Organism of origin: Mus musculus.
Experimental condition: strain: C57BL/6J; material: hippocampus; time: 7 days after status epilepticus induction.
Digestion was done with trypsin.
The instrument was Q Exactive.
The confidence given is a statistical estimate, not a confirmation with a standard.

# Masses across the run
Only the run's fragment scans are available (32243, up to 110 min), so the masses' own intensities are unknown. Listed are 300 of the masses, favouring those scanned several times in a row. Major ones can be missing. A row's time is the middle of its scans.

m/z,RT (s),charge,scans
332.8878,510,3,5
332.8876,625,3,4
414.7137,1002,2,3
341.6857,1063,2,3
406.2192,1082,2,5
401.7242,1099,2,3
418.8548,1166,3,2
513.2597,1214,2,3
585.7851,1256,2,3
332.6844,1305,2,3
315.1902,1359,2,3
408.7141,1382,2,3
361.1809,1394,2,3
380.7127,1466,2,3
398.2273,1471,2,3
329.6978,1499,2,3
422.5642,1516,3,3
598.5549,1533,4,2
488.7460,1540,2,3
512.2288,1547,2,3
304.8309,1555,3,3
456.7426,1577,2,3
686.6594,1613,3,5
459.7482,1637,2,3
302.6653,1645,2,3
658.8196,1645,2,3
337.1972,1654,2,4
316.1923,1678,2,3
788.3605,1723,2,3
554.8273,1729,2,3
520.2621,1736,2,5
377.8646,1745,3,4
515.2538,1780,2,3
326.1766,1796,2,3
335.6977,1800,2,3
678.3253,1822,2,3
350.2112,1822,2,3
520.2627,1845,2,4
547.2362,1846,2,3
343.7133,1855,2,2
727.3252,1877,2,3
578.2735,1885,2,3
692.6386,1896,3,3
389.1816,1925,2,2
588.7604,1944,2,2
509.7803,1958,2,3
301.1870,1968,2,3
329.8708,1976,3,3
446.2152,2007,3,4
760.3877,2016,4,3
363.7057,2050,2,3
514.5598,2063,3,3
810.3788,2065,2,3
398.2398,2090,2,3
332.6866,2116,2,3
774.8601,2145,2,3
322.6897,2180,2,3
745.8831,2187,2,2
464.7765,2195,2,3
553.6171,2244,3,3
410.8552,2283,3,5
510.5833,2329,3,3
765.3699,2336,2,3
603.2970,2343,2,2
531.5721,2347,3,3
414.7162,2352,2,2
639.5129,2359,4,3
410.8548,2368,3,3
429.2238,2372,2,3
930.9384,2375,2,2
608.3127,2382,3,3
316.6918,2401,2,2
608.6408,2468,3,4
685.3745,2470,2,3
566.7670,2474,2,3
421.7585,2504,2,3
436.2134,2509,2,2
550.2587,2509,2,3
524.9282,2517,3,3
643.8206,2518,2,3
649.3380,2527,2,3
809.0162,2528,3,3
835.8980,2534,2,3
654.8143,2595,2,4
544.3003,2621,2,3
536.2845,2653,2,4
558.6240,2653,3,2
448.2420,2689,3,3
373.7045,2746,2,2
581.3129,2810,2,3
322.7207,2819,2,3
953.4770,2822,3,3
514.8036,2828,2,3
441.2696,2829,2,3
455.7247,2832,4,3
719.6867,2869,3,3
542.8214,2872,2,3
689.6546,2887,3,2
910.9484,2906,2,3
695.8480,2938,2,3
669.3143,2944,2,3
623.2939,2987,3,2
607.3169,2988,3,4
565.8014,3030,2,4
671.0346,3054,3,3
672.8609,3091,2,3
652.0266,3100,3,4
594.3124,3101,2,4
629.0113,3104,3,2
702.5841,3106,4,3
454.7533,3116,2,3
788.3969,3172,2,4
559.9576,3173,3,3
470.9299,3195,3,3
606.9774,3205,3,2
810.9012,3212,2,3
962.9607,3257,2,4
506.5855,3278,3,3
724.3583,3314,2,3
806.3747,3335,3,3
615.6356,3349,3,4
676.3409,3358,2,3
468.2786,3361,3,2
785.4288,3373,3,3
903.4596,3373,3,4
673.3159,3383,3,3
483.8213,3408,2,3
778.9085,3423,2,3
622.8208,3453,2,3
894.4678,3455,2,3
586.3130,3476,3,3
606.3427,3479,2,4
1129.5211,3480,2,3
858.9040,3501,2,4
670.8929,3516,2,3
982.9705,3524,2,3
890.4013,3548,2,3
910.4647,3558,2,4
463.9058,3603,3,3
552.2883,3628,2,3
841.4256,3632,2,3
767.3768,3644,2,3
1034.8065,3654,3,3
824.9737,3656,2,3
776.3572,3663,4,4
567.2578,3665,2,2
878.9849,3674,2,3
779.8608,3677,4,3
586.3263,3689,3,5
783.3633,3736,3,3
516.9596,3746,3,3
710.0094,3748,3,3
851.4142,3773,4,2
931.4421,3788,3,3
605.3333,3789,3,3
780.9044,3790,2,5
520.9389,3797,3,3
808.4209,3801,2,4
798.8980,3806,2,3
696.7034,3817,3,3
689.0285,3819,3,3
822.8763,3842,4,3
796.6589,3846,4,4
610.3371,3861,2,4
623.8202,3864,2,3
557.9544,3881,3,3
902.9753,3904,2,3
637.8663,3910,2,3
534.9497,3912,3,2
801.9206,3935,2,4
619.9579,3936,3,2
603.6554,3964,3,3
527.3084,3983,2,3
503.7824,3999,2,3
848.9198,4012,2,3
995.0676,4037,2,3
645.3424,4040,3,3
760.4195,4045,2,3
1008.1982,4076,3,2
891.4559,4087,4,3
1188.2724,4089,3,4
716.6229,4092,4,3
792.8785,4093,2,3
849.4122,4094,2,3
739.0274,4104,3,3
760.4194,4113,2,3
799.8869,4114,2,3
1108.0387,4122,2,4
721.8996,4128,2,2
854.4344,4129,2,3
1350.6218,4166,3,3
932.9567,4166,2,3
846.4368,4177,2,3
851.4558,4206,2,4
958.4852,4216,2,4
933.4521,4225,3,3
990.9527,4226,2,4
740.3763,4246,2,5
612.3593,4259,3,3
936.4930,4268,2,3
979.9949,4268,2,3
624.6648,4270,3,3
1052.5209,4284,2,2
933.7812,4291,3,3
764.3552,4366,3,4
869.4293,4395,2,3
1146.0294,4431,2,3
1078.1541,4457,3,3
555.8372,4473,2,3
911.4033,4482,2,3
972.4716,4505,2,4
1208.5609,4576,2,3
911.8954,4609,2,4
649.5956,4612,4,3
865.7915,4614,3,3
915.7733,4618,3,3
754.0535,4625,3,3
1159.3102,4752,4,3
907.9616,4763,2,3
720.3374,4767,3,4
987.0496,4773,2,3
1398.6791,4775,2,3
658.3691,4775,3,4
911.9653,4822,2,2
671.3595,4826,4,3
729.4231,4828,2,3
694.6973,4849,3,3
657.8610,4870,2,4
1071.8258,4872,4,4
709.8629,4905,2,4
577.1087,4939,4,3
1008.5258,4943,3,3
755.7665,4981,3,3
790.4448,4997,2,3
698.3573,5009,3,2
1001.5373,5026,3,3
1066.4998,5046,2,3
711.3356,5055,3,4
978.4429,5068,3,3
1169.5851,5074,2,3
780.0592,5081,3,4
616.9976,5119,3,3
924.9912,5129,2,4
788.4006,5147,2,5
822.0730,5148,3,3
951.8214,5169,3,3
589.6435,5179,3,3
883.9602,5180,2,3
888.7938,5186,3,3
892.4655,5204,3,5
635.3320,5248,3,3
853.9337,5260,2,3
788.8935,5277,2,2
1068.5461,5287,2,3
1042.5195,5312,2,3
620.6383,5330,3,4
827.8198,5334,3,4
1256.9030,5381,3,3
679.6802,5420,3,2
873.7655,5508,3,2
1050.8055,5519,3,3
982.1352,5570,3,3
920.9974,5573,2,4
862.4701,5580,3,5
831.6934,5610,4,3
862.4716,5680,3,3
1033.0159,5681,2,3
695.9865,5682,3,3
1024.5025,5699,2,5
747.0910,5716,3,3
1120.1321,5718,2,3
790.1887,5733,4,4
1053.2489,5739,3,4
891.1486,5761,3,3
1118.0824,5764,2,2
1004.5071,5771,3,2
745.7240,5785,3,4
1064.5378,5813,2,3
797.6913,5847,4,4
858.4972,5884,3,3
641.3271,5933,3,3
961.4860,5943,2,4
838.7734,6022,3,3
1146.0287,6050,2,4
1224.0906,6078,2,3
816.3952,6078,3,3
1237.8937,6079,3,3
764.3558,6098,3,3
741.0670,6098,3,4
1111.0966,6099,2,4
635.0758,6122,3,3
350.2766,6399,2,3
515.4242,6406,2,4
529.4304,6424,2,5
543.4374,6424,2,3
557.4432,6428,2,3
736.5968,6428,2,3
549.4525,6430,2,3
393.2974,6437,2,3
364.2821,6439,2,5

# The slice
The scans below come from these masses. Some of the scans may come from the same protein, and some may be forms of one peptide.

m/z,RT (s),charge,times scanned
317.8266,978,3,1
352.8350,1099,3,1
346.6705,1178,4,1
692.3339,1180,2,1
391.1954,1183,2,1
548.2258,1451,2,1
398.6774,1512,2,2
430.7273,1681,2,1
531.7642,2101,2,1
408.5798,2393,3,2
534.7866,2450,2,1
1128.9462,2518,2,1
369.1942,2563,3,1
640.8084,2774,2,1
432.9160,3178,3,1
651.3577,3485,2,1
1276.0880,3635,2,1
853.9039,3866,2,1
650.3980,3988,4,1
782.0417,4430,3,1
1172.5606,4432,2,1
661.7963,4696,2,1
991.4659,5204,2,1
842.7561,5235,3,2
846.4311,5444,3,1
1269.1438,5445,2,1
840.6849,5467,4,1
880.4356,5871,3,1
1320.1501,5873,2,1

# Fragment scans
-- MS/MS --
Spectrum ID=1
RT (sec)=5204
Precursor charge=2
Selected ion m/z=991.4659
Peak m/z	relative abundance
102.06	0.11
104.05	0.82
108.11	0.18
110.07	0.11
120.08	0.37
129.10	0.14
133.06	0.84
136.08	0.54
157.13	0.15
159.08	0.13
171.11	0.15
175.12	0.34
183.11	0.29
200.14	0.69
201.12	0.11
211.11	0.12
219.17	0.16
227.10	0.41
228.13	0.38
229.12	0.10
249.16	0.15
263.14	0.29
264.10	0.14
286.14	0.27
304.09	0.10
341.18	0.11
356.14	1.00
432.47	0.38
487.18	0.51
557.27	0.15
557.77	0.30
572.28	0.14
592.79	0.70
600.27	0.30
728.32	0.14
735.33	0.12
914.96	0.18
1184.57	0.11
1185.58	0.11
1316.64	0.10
Suggested sequence: no confident match

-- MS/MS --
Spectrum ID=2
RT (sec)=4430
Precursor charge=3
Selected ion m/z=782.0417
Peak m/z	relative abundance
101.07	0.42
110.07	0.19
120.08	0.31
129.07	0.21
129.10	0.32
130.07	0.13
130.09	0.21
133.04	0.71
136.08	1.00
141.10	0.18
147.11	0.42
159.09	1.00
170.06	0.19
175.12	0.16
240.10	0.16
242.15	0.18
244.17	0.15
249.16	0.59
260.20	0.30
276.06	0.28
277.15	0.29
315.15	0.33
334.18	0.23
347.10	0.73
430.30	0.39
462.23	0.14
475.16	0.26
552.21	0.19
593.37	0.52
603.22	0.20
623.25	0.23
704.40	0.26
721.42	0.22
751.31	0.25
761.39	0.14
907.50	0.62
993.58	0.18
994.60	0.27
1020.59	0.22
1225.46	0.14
Suggested sequence: YLC(+57.02)DAQQC(+57.02)ADVIWQYGLLK (almost certain)
Source protein: Glutathione S-transferase LANCL1 (Lancl1, O89112)
Fragment matches: immonium Q = 101.07, y1-H2O = 129.10, y1-NH3 = 130.09, immonium C(cam) = 133.04, immonium Y = 136.08, y1 = 147.11, immonium W = 159.09, a2 = 249.16, y2 = 260.20, int C(+57.02)D = 276.06, b2 = 277.15, int WQ = 315.15, int YGL = 334.18, int C(+57.02)DA = 347.10, y4 = 430.30, int QYGL = 462.23, int C(+57.02)DAQ = 475.16, b4 = 552.21, y5 = 593.37, b5 = 623.25, y6-NH3 = 704.40, y6 = 721.42, b6 = 751.31, y7 = 907.50, y8 = 1020.59, b10 = 1225.46

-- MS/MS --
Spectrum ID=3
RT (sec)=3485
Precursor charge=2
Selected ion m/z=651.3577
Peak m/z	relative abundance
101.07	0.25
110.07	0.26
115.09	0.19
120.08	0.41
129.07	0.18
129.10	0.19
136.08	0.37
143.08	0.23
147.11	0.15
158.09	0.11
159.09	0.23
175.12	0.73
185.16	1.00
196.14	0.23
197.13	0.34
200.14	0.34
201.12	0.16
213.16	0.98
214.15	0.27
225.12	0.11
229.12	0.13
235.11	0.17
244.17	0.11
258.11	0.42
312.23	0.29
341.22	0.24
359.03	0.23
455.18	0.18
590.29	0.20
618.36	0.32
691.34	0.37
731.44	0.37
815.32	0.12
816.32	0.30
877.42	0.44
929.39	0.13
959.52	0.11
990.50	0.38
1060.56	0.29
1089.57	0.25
Suggested sequence: QIDDVLSVASVR (highly likely)
Fragment matches: a1 = 101.07, y1-NH3 = 158.09, y1 = 175.12, a2 = 214.15, b2-NH3 = 225.12, b4-NH3 = 455.18, y6 = 618.36, y7 = 731.44, y10 = 1060.56

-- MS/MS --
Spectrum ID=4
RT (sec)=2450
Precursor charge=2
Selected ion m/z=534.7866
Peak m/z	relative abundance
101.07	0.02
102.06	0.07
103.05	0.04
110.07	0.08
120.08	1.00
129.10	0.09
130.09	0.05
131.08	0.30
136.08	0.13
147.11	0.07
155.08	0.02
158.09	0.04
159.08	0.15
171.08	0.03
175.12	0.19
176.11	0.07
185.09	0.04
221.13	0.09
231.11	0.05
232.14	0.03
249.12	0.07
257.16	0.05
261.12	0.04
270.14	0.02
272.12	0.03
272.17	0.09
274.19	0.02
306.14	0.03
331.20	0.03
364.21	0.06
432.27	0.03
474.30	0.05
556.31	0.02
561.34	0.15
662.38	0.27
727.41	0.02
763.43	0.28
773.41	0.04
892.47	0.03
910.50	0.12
Suggested sequence: SAFTTSTVVR (almost certain)
Source protein: Metabotropic glutamate receptor 5 (Grm5, Q3UVX5)
Fragment matches: immonium F = 120.08, a2 = 131.08, y1-NH3 = 158.09, b2 = 159.08, y1 = 175.12, int FT-CO = 221.13, int FT-H2O = 231.11, int FT = 249.12, y2-NH3 = 257.16, y2 = 274.19, b3 = 306.14, y4 = 474.30, y5 = 561.34, y6 = 662.38, y7 = 763.43, y8 = 910.50

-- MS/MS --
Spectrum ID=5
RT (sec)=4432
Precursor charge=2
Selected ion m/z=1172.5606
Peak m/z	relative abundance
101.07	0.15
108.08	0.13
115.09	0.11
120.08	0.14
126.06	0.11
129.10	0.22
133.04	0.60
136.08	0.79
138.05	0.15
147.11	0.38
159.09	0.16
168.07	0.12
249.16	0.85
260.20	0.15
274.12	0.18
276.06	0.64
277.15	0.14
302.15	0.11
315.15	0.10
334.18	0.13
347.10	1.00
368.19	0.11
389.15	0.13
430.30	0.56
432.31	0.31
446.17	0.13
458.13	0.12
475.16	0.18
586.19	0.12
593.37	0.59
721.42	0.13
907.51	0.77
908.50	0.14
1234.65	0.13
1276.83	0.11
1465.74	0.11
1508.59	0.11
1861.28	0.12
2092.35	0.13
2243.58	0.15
The same neutral mass as scan 2, in a different charge state and at about the same time. Recurring here: scan 2's b2, y1, y2, y4, y5, y6 and y7.
Suggested sequence: YLC(+57.02)DAQQC(+57.02)ADVIWQYGLLK (highly likely)
Source protein: Glutathione S-transferase LANCL1 (Lancl1, O89112)
Fragment matches: immonium Q = 101.07, y1-H2O = 129.10, immonium C(cam) = 133.04, immonium Y = 136.08, y1 = 147.11, immonium W = 159.09, a2 = 249.16, y2 = 260.20, int LC(+57.02) = 274.12, int C(+57.02)D = 276.06, b2 = 277.15, int WQ = 315.15, int YGL = 334.18, int C(+57.02)DA = 347.10, int LC(+57.02)D = 389.15, y4 = 430.30, int C(+57.02)ADV = 446.17, int C(+57.02)DAQ = 475.16, y5 = 593.37, y6 = 721.42, y7 = 907.51, y12 = 1465.74

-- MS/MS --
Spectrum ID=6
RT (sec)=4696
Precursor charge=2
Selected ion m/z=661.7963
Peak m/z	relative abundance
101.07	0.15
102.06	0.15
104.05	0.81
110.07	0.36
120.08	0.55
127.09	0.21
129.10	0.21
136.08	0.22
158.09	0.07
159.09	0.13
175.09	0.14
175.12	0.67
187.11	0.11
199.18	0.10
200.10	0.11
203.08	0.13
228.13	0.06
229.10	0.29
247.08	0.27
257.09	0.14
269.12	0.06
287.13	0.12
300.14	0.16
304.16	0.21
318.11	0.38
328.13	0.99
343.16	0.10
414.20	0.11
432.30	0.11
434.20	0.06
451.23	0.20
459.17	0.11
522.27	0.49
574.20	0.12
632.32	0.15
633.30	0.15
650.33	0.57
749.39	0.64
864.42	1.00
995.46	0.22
Suggested sequence: C(+39.99)LAMDVQAFER (more likely than not)
Source protein: cAMP-dependent protein kinase type II-beta regulatory subunit (Prkar2b, P31324), if the peptide is right
Fragment matches: immonium Q = 101.07, immonium E = 102.06, immonium M = 104.05, immonium F = 120.08, y1-NH3 = 158.09, int AM-CO = 175.09, y1 = 175.12, int QA = 200.10, int AM = 203.08, int VQ = 228.13, a2 = 229.10, int MD = 247.08, b2 = 257.09, y2-NH3 = 287.13, a3 = 300.14, y2 = 304.16, int AMD = 318.11, b3 = 328.13, int DVQ = 343.16, int DVQA = 414.20, y3-NH3 = 434.20, y3 = 451.23, b4 = 459.17, y4 = 522.27, b5 = 574.20, y5-H2O = 632.32, y5-NH3 = 633.30, y5 = 650.33, y6 = 749.39, y7 = 864.42, y8 = 995.46

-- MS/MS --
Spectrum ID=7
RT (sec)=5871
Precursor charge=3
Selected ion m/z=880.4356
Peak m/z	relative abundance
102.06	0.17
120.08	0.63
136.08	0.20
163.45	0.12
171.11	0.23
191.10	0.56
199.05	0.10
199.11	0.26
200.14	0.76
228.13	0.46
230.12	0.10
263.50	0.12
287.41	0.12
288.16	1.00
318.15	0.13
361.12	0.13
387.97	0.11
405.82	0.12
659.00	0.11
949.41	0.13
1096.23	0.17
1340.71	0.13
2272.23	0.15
Suggested sequence: NIATYEEQLVALFGTNMDIVEPTA (about even)
Source protein: cAMP-dependent protein kinase type II-beta regulatory subunit (Prkar2b, P31324), if the peptide is right
Fragment matches: immonium E = 102.06, immonium F = 120.08, immonium Y = 136.08, int VA = 171.11, y2 = 191.10, int PT = 199.11, a2 = 200.14, b2 = 228.13, y3 = 288.16, b8 = 949.41

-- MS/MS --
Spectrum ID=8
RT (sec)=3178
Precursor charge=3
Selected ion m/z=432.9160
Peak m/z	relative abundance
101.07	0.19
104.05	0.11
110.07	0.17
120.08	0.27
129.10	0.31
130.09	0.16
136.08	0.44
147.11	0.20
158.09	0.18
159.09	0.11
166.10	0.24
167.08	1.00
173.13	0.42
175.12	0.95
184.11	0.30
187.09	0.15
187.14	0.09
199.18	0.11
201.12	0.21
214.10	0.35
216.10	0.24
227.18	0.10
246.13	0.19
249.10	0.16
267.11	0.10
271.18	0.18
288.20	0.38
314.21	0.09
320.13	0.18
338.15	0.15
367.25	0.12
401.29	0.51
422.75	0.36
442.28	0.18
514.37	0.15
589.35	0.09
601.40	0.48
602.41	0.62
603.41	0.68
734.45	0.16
Suggested sequence: unassigned

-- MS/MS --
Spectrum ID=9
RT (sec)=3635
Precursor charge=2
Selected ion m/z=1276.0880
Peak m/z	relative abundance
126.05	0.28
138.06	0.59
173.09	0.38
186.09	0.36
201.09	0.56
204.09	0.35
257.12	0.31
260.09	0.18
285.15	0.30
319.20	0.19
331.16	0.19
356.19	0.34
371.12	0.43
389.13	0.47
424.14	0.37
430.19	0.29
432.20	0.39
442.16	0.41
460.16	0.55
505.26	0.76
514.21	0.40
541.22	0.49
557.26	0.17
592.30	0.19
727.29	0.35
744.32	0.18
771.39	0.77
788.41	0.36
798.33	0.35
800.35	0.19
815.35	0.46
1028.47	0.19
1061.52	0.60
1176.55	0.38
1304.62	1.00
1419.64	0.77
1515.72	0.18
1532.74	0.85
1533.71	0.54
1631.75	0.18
Suggested sequence: none found

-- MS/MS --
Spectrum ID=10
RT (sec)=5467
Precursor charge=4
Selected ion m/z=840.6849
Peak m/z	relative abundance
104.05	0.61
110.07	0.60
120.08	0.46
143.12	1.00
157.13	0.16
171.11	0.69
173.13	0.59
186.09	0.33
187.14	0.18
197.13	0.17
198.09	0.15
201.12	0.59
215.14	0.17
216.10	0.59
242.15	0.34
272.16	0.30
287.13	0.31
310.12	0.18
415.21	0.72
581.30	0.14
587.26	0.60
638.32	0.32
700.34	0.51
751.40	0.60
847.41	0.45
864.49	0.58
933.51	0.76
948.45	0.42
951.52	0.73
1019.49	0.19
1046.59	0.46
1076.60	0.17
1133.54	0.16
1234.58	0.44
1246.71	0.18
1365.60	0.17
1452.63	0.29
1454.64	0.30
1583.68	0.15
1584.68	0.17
Suggested sequence: AVTTQHLLSIISLANTLMSMTNATFIGDHMK (almost certain)
Source protein: WD repeat-containing protein 7 (Wdr7, Q920I9)
Fragment matches: immonium M = 104.05, immonium H = 110.07, immonium F = 120.08, a2 = 143.12, b2 = 171.11, int VT-CO = 173.13, int AN = 186.09, int TL-CO = 187.14, int TL-H2O = 197.13, int NT-H2O = 198.09, int VT = 201.12, int TL = 215.14, int NT = 216.10, b3 = 272.16, int ANT = 287.13, int GDH = 310.12, y3 = 415.21, y5 = 587.26, b6 = 638.32, y6 = 700.34, b7 = 751.40, y7 = 847.41, b8 = 864.49, b9-H2O = 933.51, y8 = 948.45, b9 = 951.52, y9 = 1019.49, b10-H2O = 1046.59, y10 = 1133.54, y11 = 1234.58, b12-H2O = 1246.71, y14 = 1583.68, y14 iso1 = 1584.68

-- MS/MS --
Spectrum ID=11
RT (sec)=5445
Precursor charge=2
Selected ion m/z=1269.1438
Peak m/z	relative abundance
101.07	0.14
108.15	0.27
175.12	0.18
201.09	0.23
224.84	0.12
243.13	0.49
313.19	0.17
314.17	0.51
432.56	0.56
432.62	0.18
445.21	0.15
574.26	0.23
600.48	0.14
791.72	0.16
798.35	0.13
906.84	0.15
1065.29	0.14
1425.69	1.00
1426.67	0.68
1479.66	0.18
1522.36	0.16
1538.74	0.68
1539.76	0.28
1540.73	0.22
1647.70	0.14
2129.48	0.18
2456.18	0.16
Suggested sequence: IEMAELAQILPTEENFLLC(+57.02)FR (highly likely)
Source protein: Calretinin (Calb2, Q08331)
Fragment matches: immonium Q = 101.07, y1 = 175.12, b2 = 243.13, int LAQ = 313.19, int AEL = 314.17, b4 = 445.21, b5 = 574.26, y11 = 1425.69, y12 = 1538.74

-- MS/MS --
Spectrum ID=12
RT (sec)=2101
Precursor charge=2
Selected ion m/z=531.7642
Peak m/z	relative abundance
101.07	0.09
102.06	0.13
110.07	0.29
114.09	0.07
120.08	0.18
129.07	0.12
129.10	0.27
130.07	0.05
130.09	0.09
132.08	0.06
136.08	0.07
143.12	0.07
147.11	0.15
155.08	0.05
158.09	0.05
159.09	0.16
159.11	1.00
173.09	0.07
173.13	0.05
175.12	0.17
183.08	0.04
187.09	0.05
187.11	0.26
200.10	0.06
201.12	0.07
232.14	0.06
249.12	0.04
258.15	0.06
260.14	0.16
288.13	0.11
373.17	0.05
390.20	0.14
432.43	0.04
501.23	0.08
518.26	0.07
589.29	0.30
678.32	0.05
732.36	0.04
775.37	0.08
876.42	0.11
Suggested sequence: SVTWAQNEK (almost certain)
Source protein: Metabotropic glutamate receptor 5 (Grm5, Q3UVX5)
Fragment matches: immonium Q = 101.07, immonium E = 102.06, y1-H2O = 129.10, y1-NH3 = 130.09, y1 = 147.11, immonium W = 159.09, a2 = 159.11, int VT-CO = 173.13, b2 = 187.11, int AQ = 200.10, int VT = 201.12, y2-H2O = 258.15, int TW-CO = 260.14, int TW = 288.13, y3-NH3 = 373.17, y3 = 390.20, y4-NH3 = 501.23, y4 = 518.26, y5 = 589.29, y6 = 775.37, y7 = 876.42

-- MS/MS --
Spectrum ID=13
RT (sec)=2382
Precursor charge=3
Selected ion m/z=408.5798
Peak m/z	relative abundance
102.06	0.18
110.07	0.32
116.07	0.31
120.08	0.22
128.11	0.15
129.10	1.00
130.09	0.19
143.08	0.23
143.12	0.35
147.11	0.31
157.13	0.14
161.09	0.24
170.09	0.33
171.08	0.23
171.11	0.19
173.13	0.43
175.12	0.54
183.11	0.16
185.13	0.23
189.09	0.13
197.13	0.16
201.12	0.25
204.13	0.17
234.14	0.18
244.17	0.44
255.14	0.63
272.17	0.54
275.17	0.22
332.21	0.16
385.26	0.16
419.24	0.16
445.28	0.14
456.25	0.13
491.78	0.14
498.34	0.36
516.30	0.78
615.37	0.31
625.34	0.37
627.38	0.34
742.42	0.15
Suggested sequence: KLAVNMVPVPR (about even)
Fragment matches: y1 = 175.12, y2-NH3 = 255.14, y2 = 272.17, y8^2 = 456.25, y9^2 = 491.78

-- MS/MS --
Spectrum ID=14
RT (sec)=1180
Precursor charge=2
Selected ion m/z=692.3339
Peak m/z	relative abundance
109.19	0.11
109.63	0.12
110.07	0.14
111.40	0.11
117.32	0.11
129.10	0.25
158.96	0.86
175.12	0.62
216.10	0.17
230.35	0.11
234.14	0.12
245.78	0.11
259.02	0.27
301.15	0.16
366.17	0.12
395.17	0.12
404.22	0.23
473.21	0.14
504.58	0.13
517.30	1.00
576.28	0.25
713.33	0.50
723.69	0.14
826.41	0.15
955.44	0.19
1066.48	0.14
Suggested sequence: KGDQELHGDQTR (almost certain)
Source protein: Cell adhesion molecule 3 (Cadm3, Q99N28)
Fragment matches: immonium H = 110.07, y1 = 175.12, b3 = 301.15, y3 = 404.22, y5 = 576.28, y6 = 713.33, y7 = 826.41, y8 = 955.44, y9-NH3 = 1066.48

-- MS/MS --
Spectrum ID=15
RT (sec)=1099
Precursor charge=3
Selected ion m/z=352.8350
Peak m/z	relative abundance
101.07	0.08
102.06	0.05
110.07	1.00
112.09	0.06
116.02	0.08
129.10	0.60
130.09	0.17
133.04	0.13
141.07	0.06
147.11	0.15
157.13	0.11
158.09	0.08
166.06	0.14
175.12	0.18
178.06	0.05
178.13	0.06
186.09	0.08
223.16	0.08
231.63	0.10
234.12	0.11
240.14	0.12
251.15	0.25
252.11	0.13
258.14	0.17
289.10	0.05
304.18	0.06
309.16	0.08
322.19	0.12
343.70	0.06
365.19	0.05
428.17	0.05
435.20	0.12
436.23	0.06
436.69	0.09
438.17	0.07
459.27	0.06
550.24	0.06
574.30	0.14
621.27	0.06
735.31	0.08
Suggested sequence: ALHNADC(+57.02)QK (almost certain)
Source protein: Pleiotrophin (Ptn, P63089)
Fragment matches: immonium Q = 101.07, immonium H = 110.07, y1-H2O = 129.10, y1-NH3 = 130.09, immonium C(cam) = 133.04, y1 = 147.11, a2 = 157.13, int NA-CO = 158.09, int NA = 186.09, int LH-CO = 223.16, int LH = 251.15, int HN = 252.11, y2-NH3 = 258.14, int C(+57.02)Q = 289.10, b3-H2O = 304.18, b3 = 322.19, int LHN = 365.19, y7-NH3^2 = 428.17, y3 = 435.20, b4 = 436.23, y7^2 = 436.69, int HNAD = 438.17, y4 = 550.24, y5 = 621.27, y6 = 735.31

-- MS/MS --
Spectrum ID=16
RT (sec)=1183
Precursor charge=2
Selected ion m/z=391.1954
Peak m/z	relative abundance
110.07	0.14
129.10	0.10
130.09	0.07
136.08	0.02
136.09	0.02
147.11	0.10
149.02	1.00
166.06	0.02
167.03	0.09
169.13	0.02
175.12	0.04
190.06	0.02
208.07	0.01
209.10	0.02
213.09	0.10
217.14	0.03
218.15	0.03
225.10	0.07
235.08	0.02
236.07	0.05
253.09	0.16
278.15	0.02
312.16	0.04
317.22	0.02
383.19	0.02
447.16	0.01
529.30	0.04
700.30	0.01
Suggested sequence: DHPDVAK (almost certain)
Source protein: Kinesin light chain 1 (Klc1, O88447) (or a close relative)
Fragment matches: immonium H = 110.07, y1-H2O = 129.10, y1-NH3 = 130.09, y1 = 147.11, y2 = 218.15, a2 = 225.10, b2-H2O = 235.08, b2 = 253.09, int PDV = 312.16, y3 = 317.22, int PDVA = 383.19, b4-H2O = 447.16, y5 = 529.30

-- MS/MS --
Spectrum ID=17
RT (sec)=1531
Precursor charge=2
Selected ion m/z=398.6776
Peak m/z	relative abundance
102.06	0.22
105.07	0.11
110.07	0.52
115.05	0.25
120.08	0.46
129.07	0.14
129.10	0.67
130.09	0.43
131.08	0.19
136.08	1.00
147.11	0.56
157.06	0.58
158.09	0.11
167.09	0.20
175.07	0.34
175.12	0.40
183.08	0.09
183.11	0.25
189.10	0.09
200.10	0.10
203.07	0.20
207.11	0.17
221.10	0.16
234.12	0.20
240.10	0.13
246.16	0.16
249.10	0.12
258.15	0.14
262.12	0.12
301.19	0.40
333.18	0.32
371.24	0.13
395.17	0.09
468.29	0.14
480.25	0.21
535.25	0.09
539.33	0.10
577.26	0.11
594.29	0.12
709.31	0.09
Suggested sequence: SDNFGEK (almost certain)
Source protein: Calretinin (Calb2, Q08331)
Fragment matches: immonium E = 102.06, immonium F = 120.08, y1-H2O = 129.10, y1-NH3 = 130.09, y1 = 147.11, a2 = 175.07, b2 = 203.07, y2-H2O = 258.15, y3 = 333.18, y4 = 480.25, y5-NH3 = 577.26, y5 = 594.29, y6 = 709.31

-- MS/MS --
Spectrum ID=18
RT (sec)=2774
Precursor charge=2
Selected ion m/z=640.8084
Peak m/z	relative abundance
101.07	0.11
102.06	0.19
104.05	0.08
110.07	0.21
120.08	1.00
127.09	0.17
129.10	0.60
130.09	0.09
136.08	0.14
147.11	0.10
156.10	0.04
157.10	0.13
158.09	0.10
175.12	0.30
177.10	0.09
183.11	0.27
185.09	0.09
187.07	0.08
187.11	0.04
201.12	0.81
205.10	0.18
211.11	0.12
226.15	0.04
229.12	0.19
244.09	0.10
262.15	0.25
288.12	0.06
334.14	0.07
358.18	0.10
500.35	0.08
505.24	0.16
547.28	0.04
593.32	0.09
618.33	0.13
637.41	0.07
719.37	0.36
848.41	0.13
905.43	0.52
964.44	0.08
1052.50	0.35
Suggested sequence: EVFGETLNESR (almost certain)
Source protein: BTB/POZ domain-containing protein KCTD16 (Kctd16, Q5DTY9)
Fragment matches: a1 = 102.06, immonium F = 120.08, y1-NH3 = 158.09, y1 = 175.12, int FG-CO = 177.10, int GE = 187.07, a2 = 201.12, int FG = 205.10, b2-H2O = 211.11, b2 = 229.12, int NE = 244.09, y2 = 262.15, int GET = 288.12, int FGE = 334.14, b3-H2O = 358.18, y4 = 505.24, y6 = 719.37, y7 = 848.41, y8 = 905.43, y9 = 1052.50

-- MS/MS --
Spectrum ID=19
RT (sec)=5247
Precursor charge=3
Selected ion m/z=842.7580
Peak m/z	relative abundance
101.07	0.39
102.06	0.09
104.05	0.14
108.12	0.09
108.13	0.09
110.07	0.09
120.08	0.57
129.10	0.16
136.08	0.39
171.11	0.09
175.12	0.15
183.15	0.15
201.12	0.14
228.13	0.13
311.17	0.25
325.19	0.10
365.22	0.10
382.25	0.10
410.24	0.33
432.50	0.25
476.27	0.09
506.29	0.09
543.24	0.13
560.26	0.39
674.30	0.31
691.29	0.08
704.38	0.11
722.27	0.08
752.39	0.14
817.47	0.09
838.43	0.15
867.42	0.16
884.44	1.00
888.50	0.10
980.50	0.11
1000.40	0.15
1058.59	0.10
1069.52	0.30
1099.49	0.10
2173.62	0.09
Suggested sequence: EHEQTDPYVQQIAVAILDSLEK (highly likely)
Source protein: Protein zyg-11 homolog B (Zyg11b, Q3UFS0)
Fragment matches: immonium Q = 101.07, a1 = 102.06, immonium H = 110.07, y1-H2O = 129.10, immonium Y = 136.08, y4 = 476.27, y6 = 704.38, b6-H2O = 722.27, y7 = 817.47, y8 = 888.50, b8 = 1000.40, y10 = 1058.59, b19^2 = 1069.52, b9 = 1099.49

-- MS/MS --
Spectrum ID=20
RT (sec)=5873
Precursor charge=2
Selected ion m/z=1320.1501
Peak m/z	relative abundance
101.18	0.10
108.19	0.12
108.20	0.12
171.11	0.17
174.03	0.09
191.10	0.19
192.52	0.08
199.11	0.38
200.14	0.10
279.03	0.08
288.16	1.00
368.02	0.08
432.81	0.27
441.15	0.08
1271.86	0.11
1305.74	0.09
Suggested sequence: NIATYEEQLVALFGTNMDIVEPTA (about even)
Source protein: cAMP-dependent protein kinase type II-beta regulatory subunit (Prkar2b, P31324), if the peptide is right
Fragment matches: int VA = 171.11, y2 = 191.10, int PT = 199.11, a2 = 200.14, y3 = 288.16

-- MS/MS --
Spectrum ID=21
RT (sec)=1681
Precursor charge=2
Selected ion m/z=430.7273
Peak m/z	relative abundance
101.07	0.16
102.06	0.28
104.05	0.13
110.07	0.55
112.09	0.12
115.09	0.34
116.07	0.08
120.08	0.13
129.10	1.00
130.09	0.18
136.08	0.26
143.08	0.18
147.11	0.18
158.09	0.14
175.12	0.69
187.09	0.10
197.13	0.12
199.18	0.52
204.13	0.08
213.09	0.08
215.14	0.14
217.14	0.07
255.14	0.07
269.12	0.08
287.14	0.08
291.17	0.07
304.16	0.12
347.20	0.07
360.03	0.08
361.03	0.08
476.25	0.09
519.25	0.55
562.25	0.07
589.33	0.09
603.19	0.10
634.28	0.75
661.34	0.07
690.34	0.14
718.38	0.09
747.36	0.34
Suggested sequence: AAELETAR (highly likely); or ILDSQER (less likely)
Source protein: F-box only protein 41 (Fbxo41, Q6NS60)
Fragment matches under the best match: immonium E = 102.06, immonium R-NH3 = 112.09, a2 = 115.09, b2 = 143.08, y1-NH3 = 158.09, y1 = 175.12, y3 = 347.20, y4 = 476.25, y5 = 589.33, y6 = 718.38

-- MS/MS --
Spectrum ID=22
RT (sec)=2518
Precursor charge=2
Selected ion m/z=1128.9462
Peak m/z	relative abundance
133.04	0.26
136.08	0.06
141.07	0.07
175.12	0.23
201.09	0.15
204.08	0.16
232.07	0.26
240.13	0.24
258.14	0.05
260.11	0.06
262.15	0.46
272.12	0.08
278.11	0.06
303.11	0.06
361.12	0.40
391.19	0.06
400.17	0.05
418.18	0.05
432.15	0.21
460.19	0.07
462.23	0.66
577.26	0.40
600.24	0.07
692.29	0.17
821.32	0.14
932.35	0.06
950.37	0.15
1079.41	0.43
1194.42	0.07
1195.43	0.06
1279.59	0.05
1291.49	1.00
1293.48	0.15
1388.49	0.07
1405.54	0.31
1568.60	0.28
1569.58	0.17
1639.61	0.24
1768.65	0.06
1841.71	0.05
Suggested sequence: ASVC(+57.02)AEAYNPDEEEDDAESR (almost certain)
Source protein: cAMP-dependent protein kinase type II-beta regulatory subunit (Prkar2b, P31324)
Fragment matches: immonium C(cam) = 133.04, immonium Y = 136.08, b2-H2O = 141.07, y1 = 175.12, int AE = 201.09, int C(+57.02)A-CO = 204.08, int C(+57.02)A = 232.07, b3-H2O = 240.13, b3 = 258.14, int VC(+57.02) = 260.11, y2 = 262.15, int AEA = 272.12, int YN = 278.11, int C(+57.02)AE = 361.12, y3 = 391.19, b4-H2O = 400.17, b4 = 418.18, int C(+57.02)AEA = 432.15, int VC(+57.02)AE = 460.19, y4 = 462.23, y5 = 577.26, b6-H2O = 600.24, y6 = 692.29, y7 = 821.32, y8-H2O = 932.35, y8 = 950.37, y9 = 1079.41, y11 = 1291.49, y12-NH3 = 1388.49, y12 = 1405.54, y13 = 1568.60, y15 = 1768.65

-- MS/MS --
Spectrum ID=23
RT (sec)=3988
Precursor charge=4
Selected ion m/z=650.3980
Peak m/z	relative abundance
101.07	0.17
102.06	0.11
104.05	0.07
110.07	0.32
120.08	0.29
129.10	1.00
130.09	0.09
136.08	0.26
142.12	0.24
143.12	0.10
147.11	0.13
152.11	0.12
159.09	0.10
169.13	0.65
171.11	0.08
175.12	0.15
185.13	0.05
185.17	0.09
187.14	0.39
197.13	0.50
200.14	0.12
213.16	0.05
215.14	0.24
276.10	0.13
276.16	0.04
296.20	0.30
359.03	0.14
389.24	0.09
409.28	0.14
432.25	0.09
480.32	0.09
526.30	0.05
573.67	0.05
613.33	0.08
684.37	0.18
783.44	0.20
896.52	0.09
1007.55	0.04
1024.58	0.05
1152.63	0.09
Suggested sequence: LTPVVLAKQLAALKQQLVASHLEK (highly likely)
Source protein: Dynactin subunit 2 (Dctn2, Q99KJ8)
Fragment matches: immonium Q = 101.07, immonium E = 102.06, immonium H = 110.07, y1-H2O = 129.10, y1-NH3 = 130.09, y1 = 147.11, a2 = 187.14, b2-H2O = 197.13, b2 = 215.14, y2 = 276.16, int PVV = 296.20, y3 = 389.24, int PVVL = 409.28, int PVVLA = 480.32, y4 = 526.30, y5 = 613.33, y6 = 684.37, y7 = 783.44, y8 = 896.52, y9-NH3 = 1007.55, y9 = 1024.58, y10 = 1152.63

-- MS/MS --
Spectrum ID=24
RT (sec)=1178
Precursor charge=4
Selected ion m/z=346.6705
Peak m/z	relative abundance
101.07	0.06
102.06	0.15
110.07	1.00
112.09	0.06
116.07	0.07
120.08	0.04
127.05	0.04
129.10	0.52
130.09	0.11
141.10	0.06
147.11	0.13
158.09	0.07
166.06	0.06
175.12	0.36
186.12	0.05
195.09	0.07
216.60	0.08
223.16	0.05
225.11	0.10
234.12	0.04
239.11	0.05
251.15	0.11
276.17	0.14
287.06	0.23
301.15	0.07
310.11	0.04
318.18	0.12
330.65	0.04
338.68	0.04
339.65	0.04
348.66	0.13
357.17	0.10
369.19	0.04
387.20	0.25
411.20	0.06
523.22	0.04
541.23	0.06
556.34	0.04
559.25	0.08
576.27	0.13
The same neutral mass as scan 14, in a different charge state and at about the same time. Recurring here: that scan's b3, y1 and y5.
Suggested sequence: KGDQELHGDQTR (almost certain)
Source protein: Cell adhesion molecule 3 (Cadm3, Q99N28)
Fragment matches: immonium Q = 101.07, immonium E = 102.06, immonium H = 110.07, immonium R-NH3 = 112.09, y1-NH3 = 158.09, y1 = 175.12, b2 = 186.12, int HG = 195.09, int LH-CO = 223.16, int LH = 251.15, y2 = 276.17, b3 = 301.15, int HGD = 310.11, y6-NH3^2 = 348.66, y6^2 = 357.17, y3-NH3 = 387.20, b4-H2O = 411.20, y5-NH3 = 559.25, y5 = 576.27

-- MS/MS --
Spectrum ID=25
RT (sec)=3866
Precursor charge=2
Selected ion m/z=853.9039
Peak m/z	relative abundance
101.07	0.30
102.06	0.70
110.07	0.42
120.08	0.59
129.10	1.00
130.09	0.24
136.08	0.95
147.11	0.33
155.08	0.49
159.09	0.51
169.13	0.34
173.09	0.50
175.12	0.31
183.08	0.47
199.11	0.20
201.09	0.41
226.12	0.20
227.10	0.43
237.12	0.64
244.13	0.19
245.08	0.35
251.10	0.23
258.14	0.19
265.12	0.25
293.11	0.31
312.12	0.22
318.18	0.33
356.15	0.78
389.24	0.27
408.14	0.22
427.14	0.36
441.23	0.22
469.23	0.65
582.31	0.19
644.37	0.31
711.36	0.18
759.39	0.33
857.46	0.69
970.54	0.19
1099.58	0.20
Suggested sequence: EAEDYELPEEILEK (highly likely)
Source protein: Disks large-associated protein 3 (Dlgap3, Q6PFD5)
Fragment matches: a1 = 102.06, y1-H2O = 129.10, y1-NH3 = 130.09, immonium Y = 136.08, y1 = 147.11, a2 = 173.09, b2-H2O = 183.08, b2 = 201.09, y2-H2O = 258.14, b3-H2O = 312.12, int PEE = 356.15, y3 = 389.24, int EDY = 408.14, b4-H2O = 427.14, int ELPE = 469.23, int PEEIL = 582.31, int PEEILE = 711.36, y7 = 857.46, y8 = 970.54, y9 = 1099.58

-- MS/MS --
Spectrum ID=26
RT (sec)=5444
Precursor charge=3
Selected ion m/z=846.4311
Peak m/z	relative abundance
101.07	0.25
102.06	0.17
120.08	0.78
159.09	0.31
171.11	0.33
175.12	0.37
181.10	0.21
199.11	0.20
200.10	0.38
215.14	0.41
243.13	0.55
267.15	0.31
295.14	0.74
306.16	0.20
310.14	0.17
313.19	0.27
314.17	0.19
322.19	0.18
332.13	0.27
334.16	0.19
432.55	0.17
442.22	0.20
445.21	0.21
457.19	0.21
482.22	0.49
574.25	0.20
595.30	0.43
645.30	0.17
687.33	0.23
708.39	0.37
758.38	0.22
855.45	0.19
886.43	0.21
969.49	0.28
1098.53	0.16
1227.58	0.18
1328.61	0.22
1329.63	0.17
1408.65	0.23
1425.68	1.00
The same neutral mass as scan 11, in a different charge state and at about the same time. Shared peaks include that scan's b2, b4, b5, y1 and y11.
Suggested sequence: IEMAELAQILPTEENFLLC(+57.02)FR (almost certain)
Source protein: Calretinin (Calb2, Q08331)
Fragment matches: immonium Q = 101.07, immonium E = 102.06, immonium F = 120.08, int PT-CO = 171.11, y1 = 175.12, int PT-H2O = 181.10, int PT = 199.11, int AQ = 200.10, a2 = 215.14, b2 = 243.13, int LAQ = 313.19, int AEL = 314.17, y2 = 322.19, int EMA = 332.13, b4 = 445.21, int PTEE = 457.19, y3 = 482.22, b5 = 574.25, y4 = 595.30, b6 = 687.33, y5 = 708.39, b7 = 758.38, y6 = 855.45, b8 = 886.43, y7 = 969.49, y8 = 1098.53, y9 = 1227.58, y10 = 1328.61, y11-NH3 = 1408.65, y11 = 1425.68

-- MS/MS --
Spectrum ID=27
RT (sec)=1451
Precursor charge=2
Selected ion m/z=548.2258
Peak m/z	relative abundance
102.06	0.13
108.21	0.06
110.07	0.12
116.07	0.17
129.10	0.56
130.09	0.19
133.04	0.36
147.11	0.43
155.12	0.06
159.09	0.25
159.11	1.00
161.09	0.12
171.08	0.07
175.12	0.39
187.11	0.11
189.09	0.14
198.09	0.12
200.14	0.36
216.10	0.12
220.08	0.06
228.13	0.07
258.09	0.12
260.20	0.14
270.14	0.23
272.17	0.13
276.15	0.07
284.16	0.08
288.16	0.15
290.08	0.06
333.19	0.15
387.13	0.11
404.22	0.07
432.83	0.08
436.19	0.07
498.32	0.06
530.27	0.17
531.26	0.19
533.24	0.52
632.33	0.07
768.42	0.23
Suggested sequence: SVC(+57.02)SEPC(+57.02)EK (almost certain)
Source protein: Metabotropic glutamate receptor 5 (Grm5, Q3UVX5)
Fragment matches: immonium E = 102.06, y1-H2O = 129.10, y1-NH3 = 130.09, immonium C(cam) = 133.04, y1 = 147.11, a2 = 159.11, b2 = 187.11, y2 = 276.15, int EPC(+57.02) = 387.13, y3 = 436.19, y4 = 533.24

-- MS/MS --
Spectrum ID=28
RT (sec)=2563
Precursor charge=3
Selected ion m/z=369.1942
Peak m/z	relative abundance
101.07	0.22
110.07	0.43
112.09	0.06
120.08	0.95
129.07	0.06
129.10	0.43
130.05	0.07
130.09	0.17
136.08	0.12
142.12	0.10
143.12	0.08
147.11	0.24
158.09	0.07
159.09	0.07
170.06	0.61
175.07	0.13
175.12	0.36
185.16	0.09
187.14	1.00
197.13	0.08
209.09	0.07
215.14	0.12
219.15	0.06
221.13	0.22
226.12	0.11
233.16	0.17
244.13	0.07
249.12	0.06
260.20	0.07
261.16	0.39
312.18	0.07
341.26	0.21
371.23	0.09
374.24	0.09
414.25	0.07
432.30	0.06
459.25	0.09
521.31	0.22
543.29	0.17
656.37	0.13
Suggested sequence: RIEAM(+15.99)DLNK (highly likely)
Source protein: Olfactory receptor 6Z7 (Or6z7, Q60889)
Fragment matches: immonium R-NH3 = 112.09, y1-H2O = 129.10, y1-NH3 = 130.09, y1 = 147.11, y2-NH3 = 244.13, y2 = 261.16, y3 = 374.24

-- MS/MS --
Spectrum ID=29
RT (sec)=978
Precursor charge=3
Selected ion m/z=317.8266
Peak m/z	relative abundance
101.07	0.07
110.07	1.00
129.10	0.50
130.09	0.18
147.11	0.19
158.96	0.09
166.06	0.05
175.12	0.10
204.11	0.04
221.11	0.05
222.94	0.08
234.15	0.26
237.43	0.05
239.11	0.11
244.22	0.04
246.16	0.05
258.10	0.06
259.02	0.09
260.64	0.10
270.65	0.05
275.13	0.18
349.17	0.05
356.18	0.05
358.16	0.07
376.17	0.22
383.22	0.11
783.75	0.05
Suggested sequence: THHVQDSK (almost certain)
Source protein: Metabotropic glutamate receptor 5 (Grm5, Q3UVX5)
Fragment matches: immonium Q = 101.07, immonium H = 110.07, y1-H2O = 129.10, y1-NH3 = 130.09, y1 = 147.11, b2-H2O = 221.11, y2 = 234.15, b2 = 239.11, int HH = 275.13, y3 = 349.17, b3-H2O = 358.16, b3 = 376.17

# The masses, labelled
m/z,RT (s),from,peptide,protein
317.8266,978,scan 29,THHVQDSK,Grm5
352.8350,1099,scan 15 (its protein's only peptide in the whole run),ALHNADC(+57.02)QK,Ptn (rests on one peptide)
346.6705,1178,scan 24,KGDQELHGDQTR,Cadm3
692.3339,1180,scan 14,KGDQELHGDQTR,Cadm3
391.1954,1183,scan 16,DHPDVAK,Klc1 (or a close relative)
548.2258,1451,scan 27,SVC(+57.02)SEPC(+57.02)EK,Grm5
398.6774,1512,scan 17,SDNFGEK,Calb2
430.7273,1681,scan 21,AAELETAR,Fbxo41
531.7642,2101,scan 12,SVTWAQNEK,Grm5
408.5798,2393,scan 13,KLAVNMVPVPR (only a guess),-
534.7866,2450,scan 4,SAFTTSTVVR,Grm5
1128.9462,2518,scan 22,ASVC(+57.02)AEAYNPDEEEDDAESR,Prkar2b
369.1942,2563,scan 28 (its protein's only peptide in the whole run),RIEAM(+15.99)DLNK,Or6z7 (rests on one peptide)
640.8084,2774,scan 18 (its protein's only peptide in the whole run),EVFGETLNESR,Kctd16 (rests on one peptide)
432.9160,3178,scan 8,unlabelled,-
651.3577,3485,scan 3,QIDDVLSVASVR,-
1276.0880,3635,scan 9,unlabelled,-
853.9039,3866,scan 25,EAEDYELPEEILEK,Dlgap3
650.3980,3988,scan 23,LTPVVLAKQLAALKQQLVASHLEK,Dctn2
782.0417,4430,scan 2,YLC(+57.02)DAQQC(+57.02)ADVIWQYGLLK,Lancl1
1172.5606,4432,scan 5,YLC(+57.02)DAQQC(+57.02)ADVIWQYGLLK,Lancl1
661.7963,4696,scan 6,C(+39.99)LAMDVQAFER (uncertain),"Prkar2b, if the peptide is right"
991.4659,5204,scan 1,unlabelled,-
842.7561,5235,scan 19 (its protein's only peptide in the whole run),EHEQTDPYVQQIAVAILDSLEK,Zyg11b (rests on one peptide)
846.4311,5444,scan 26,IEMAELAQILPTEENFLLC(+57.02)FR,Calb2
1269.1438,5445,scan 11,IEMAELAQILPTEENFLLC(+57.02)FR,Calb2
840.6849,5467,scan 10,AVTTQHLLSIISLANTLMSMTNATFIGDHMK,Wdr7
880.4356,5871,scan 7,NIATYEEQLVALFGTNMDIVEPTA (uncertain),"Prkar2b, if the peptide is right"
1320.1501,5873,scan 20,NIATYEEQLVALFGTNMDIVEPTA (uncertain),"Prkar2b, if the peptide is right"

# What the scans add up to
- Scans 4, 12, 27 and 29: 4 peptides of Metabotropic glutamate receptor 5 (Grm5, Q3UVX5). These scans cover residues 388-395, 508-516, 834-843 and 913-921 of its 1203 residues.
- Scans 11, 17 and 26: 2 peptides of Calretinin (Calb2, Q08331). These scans cover residues 61-67 and 83-103 of its 271 residues.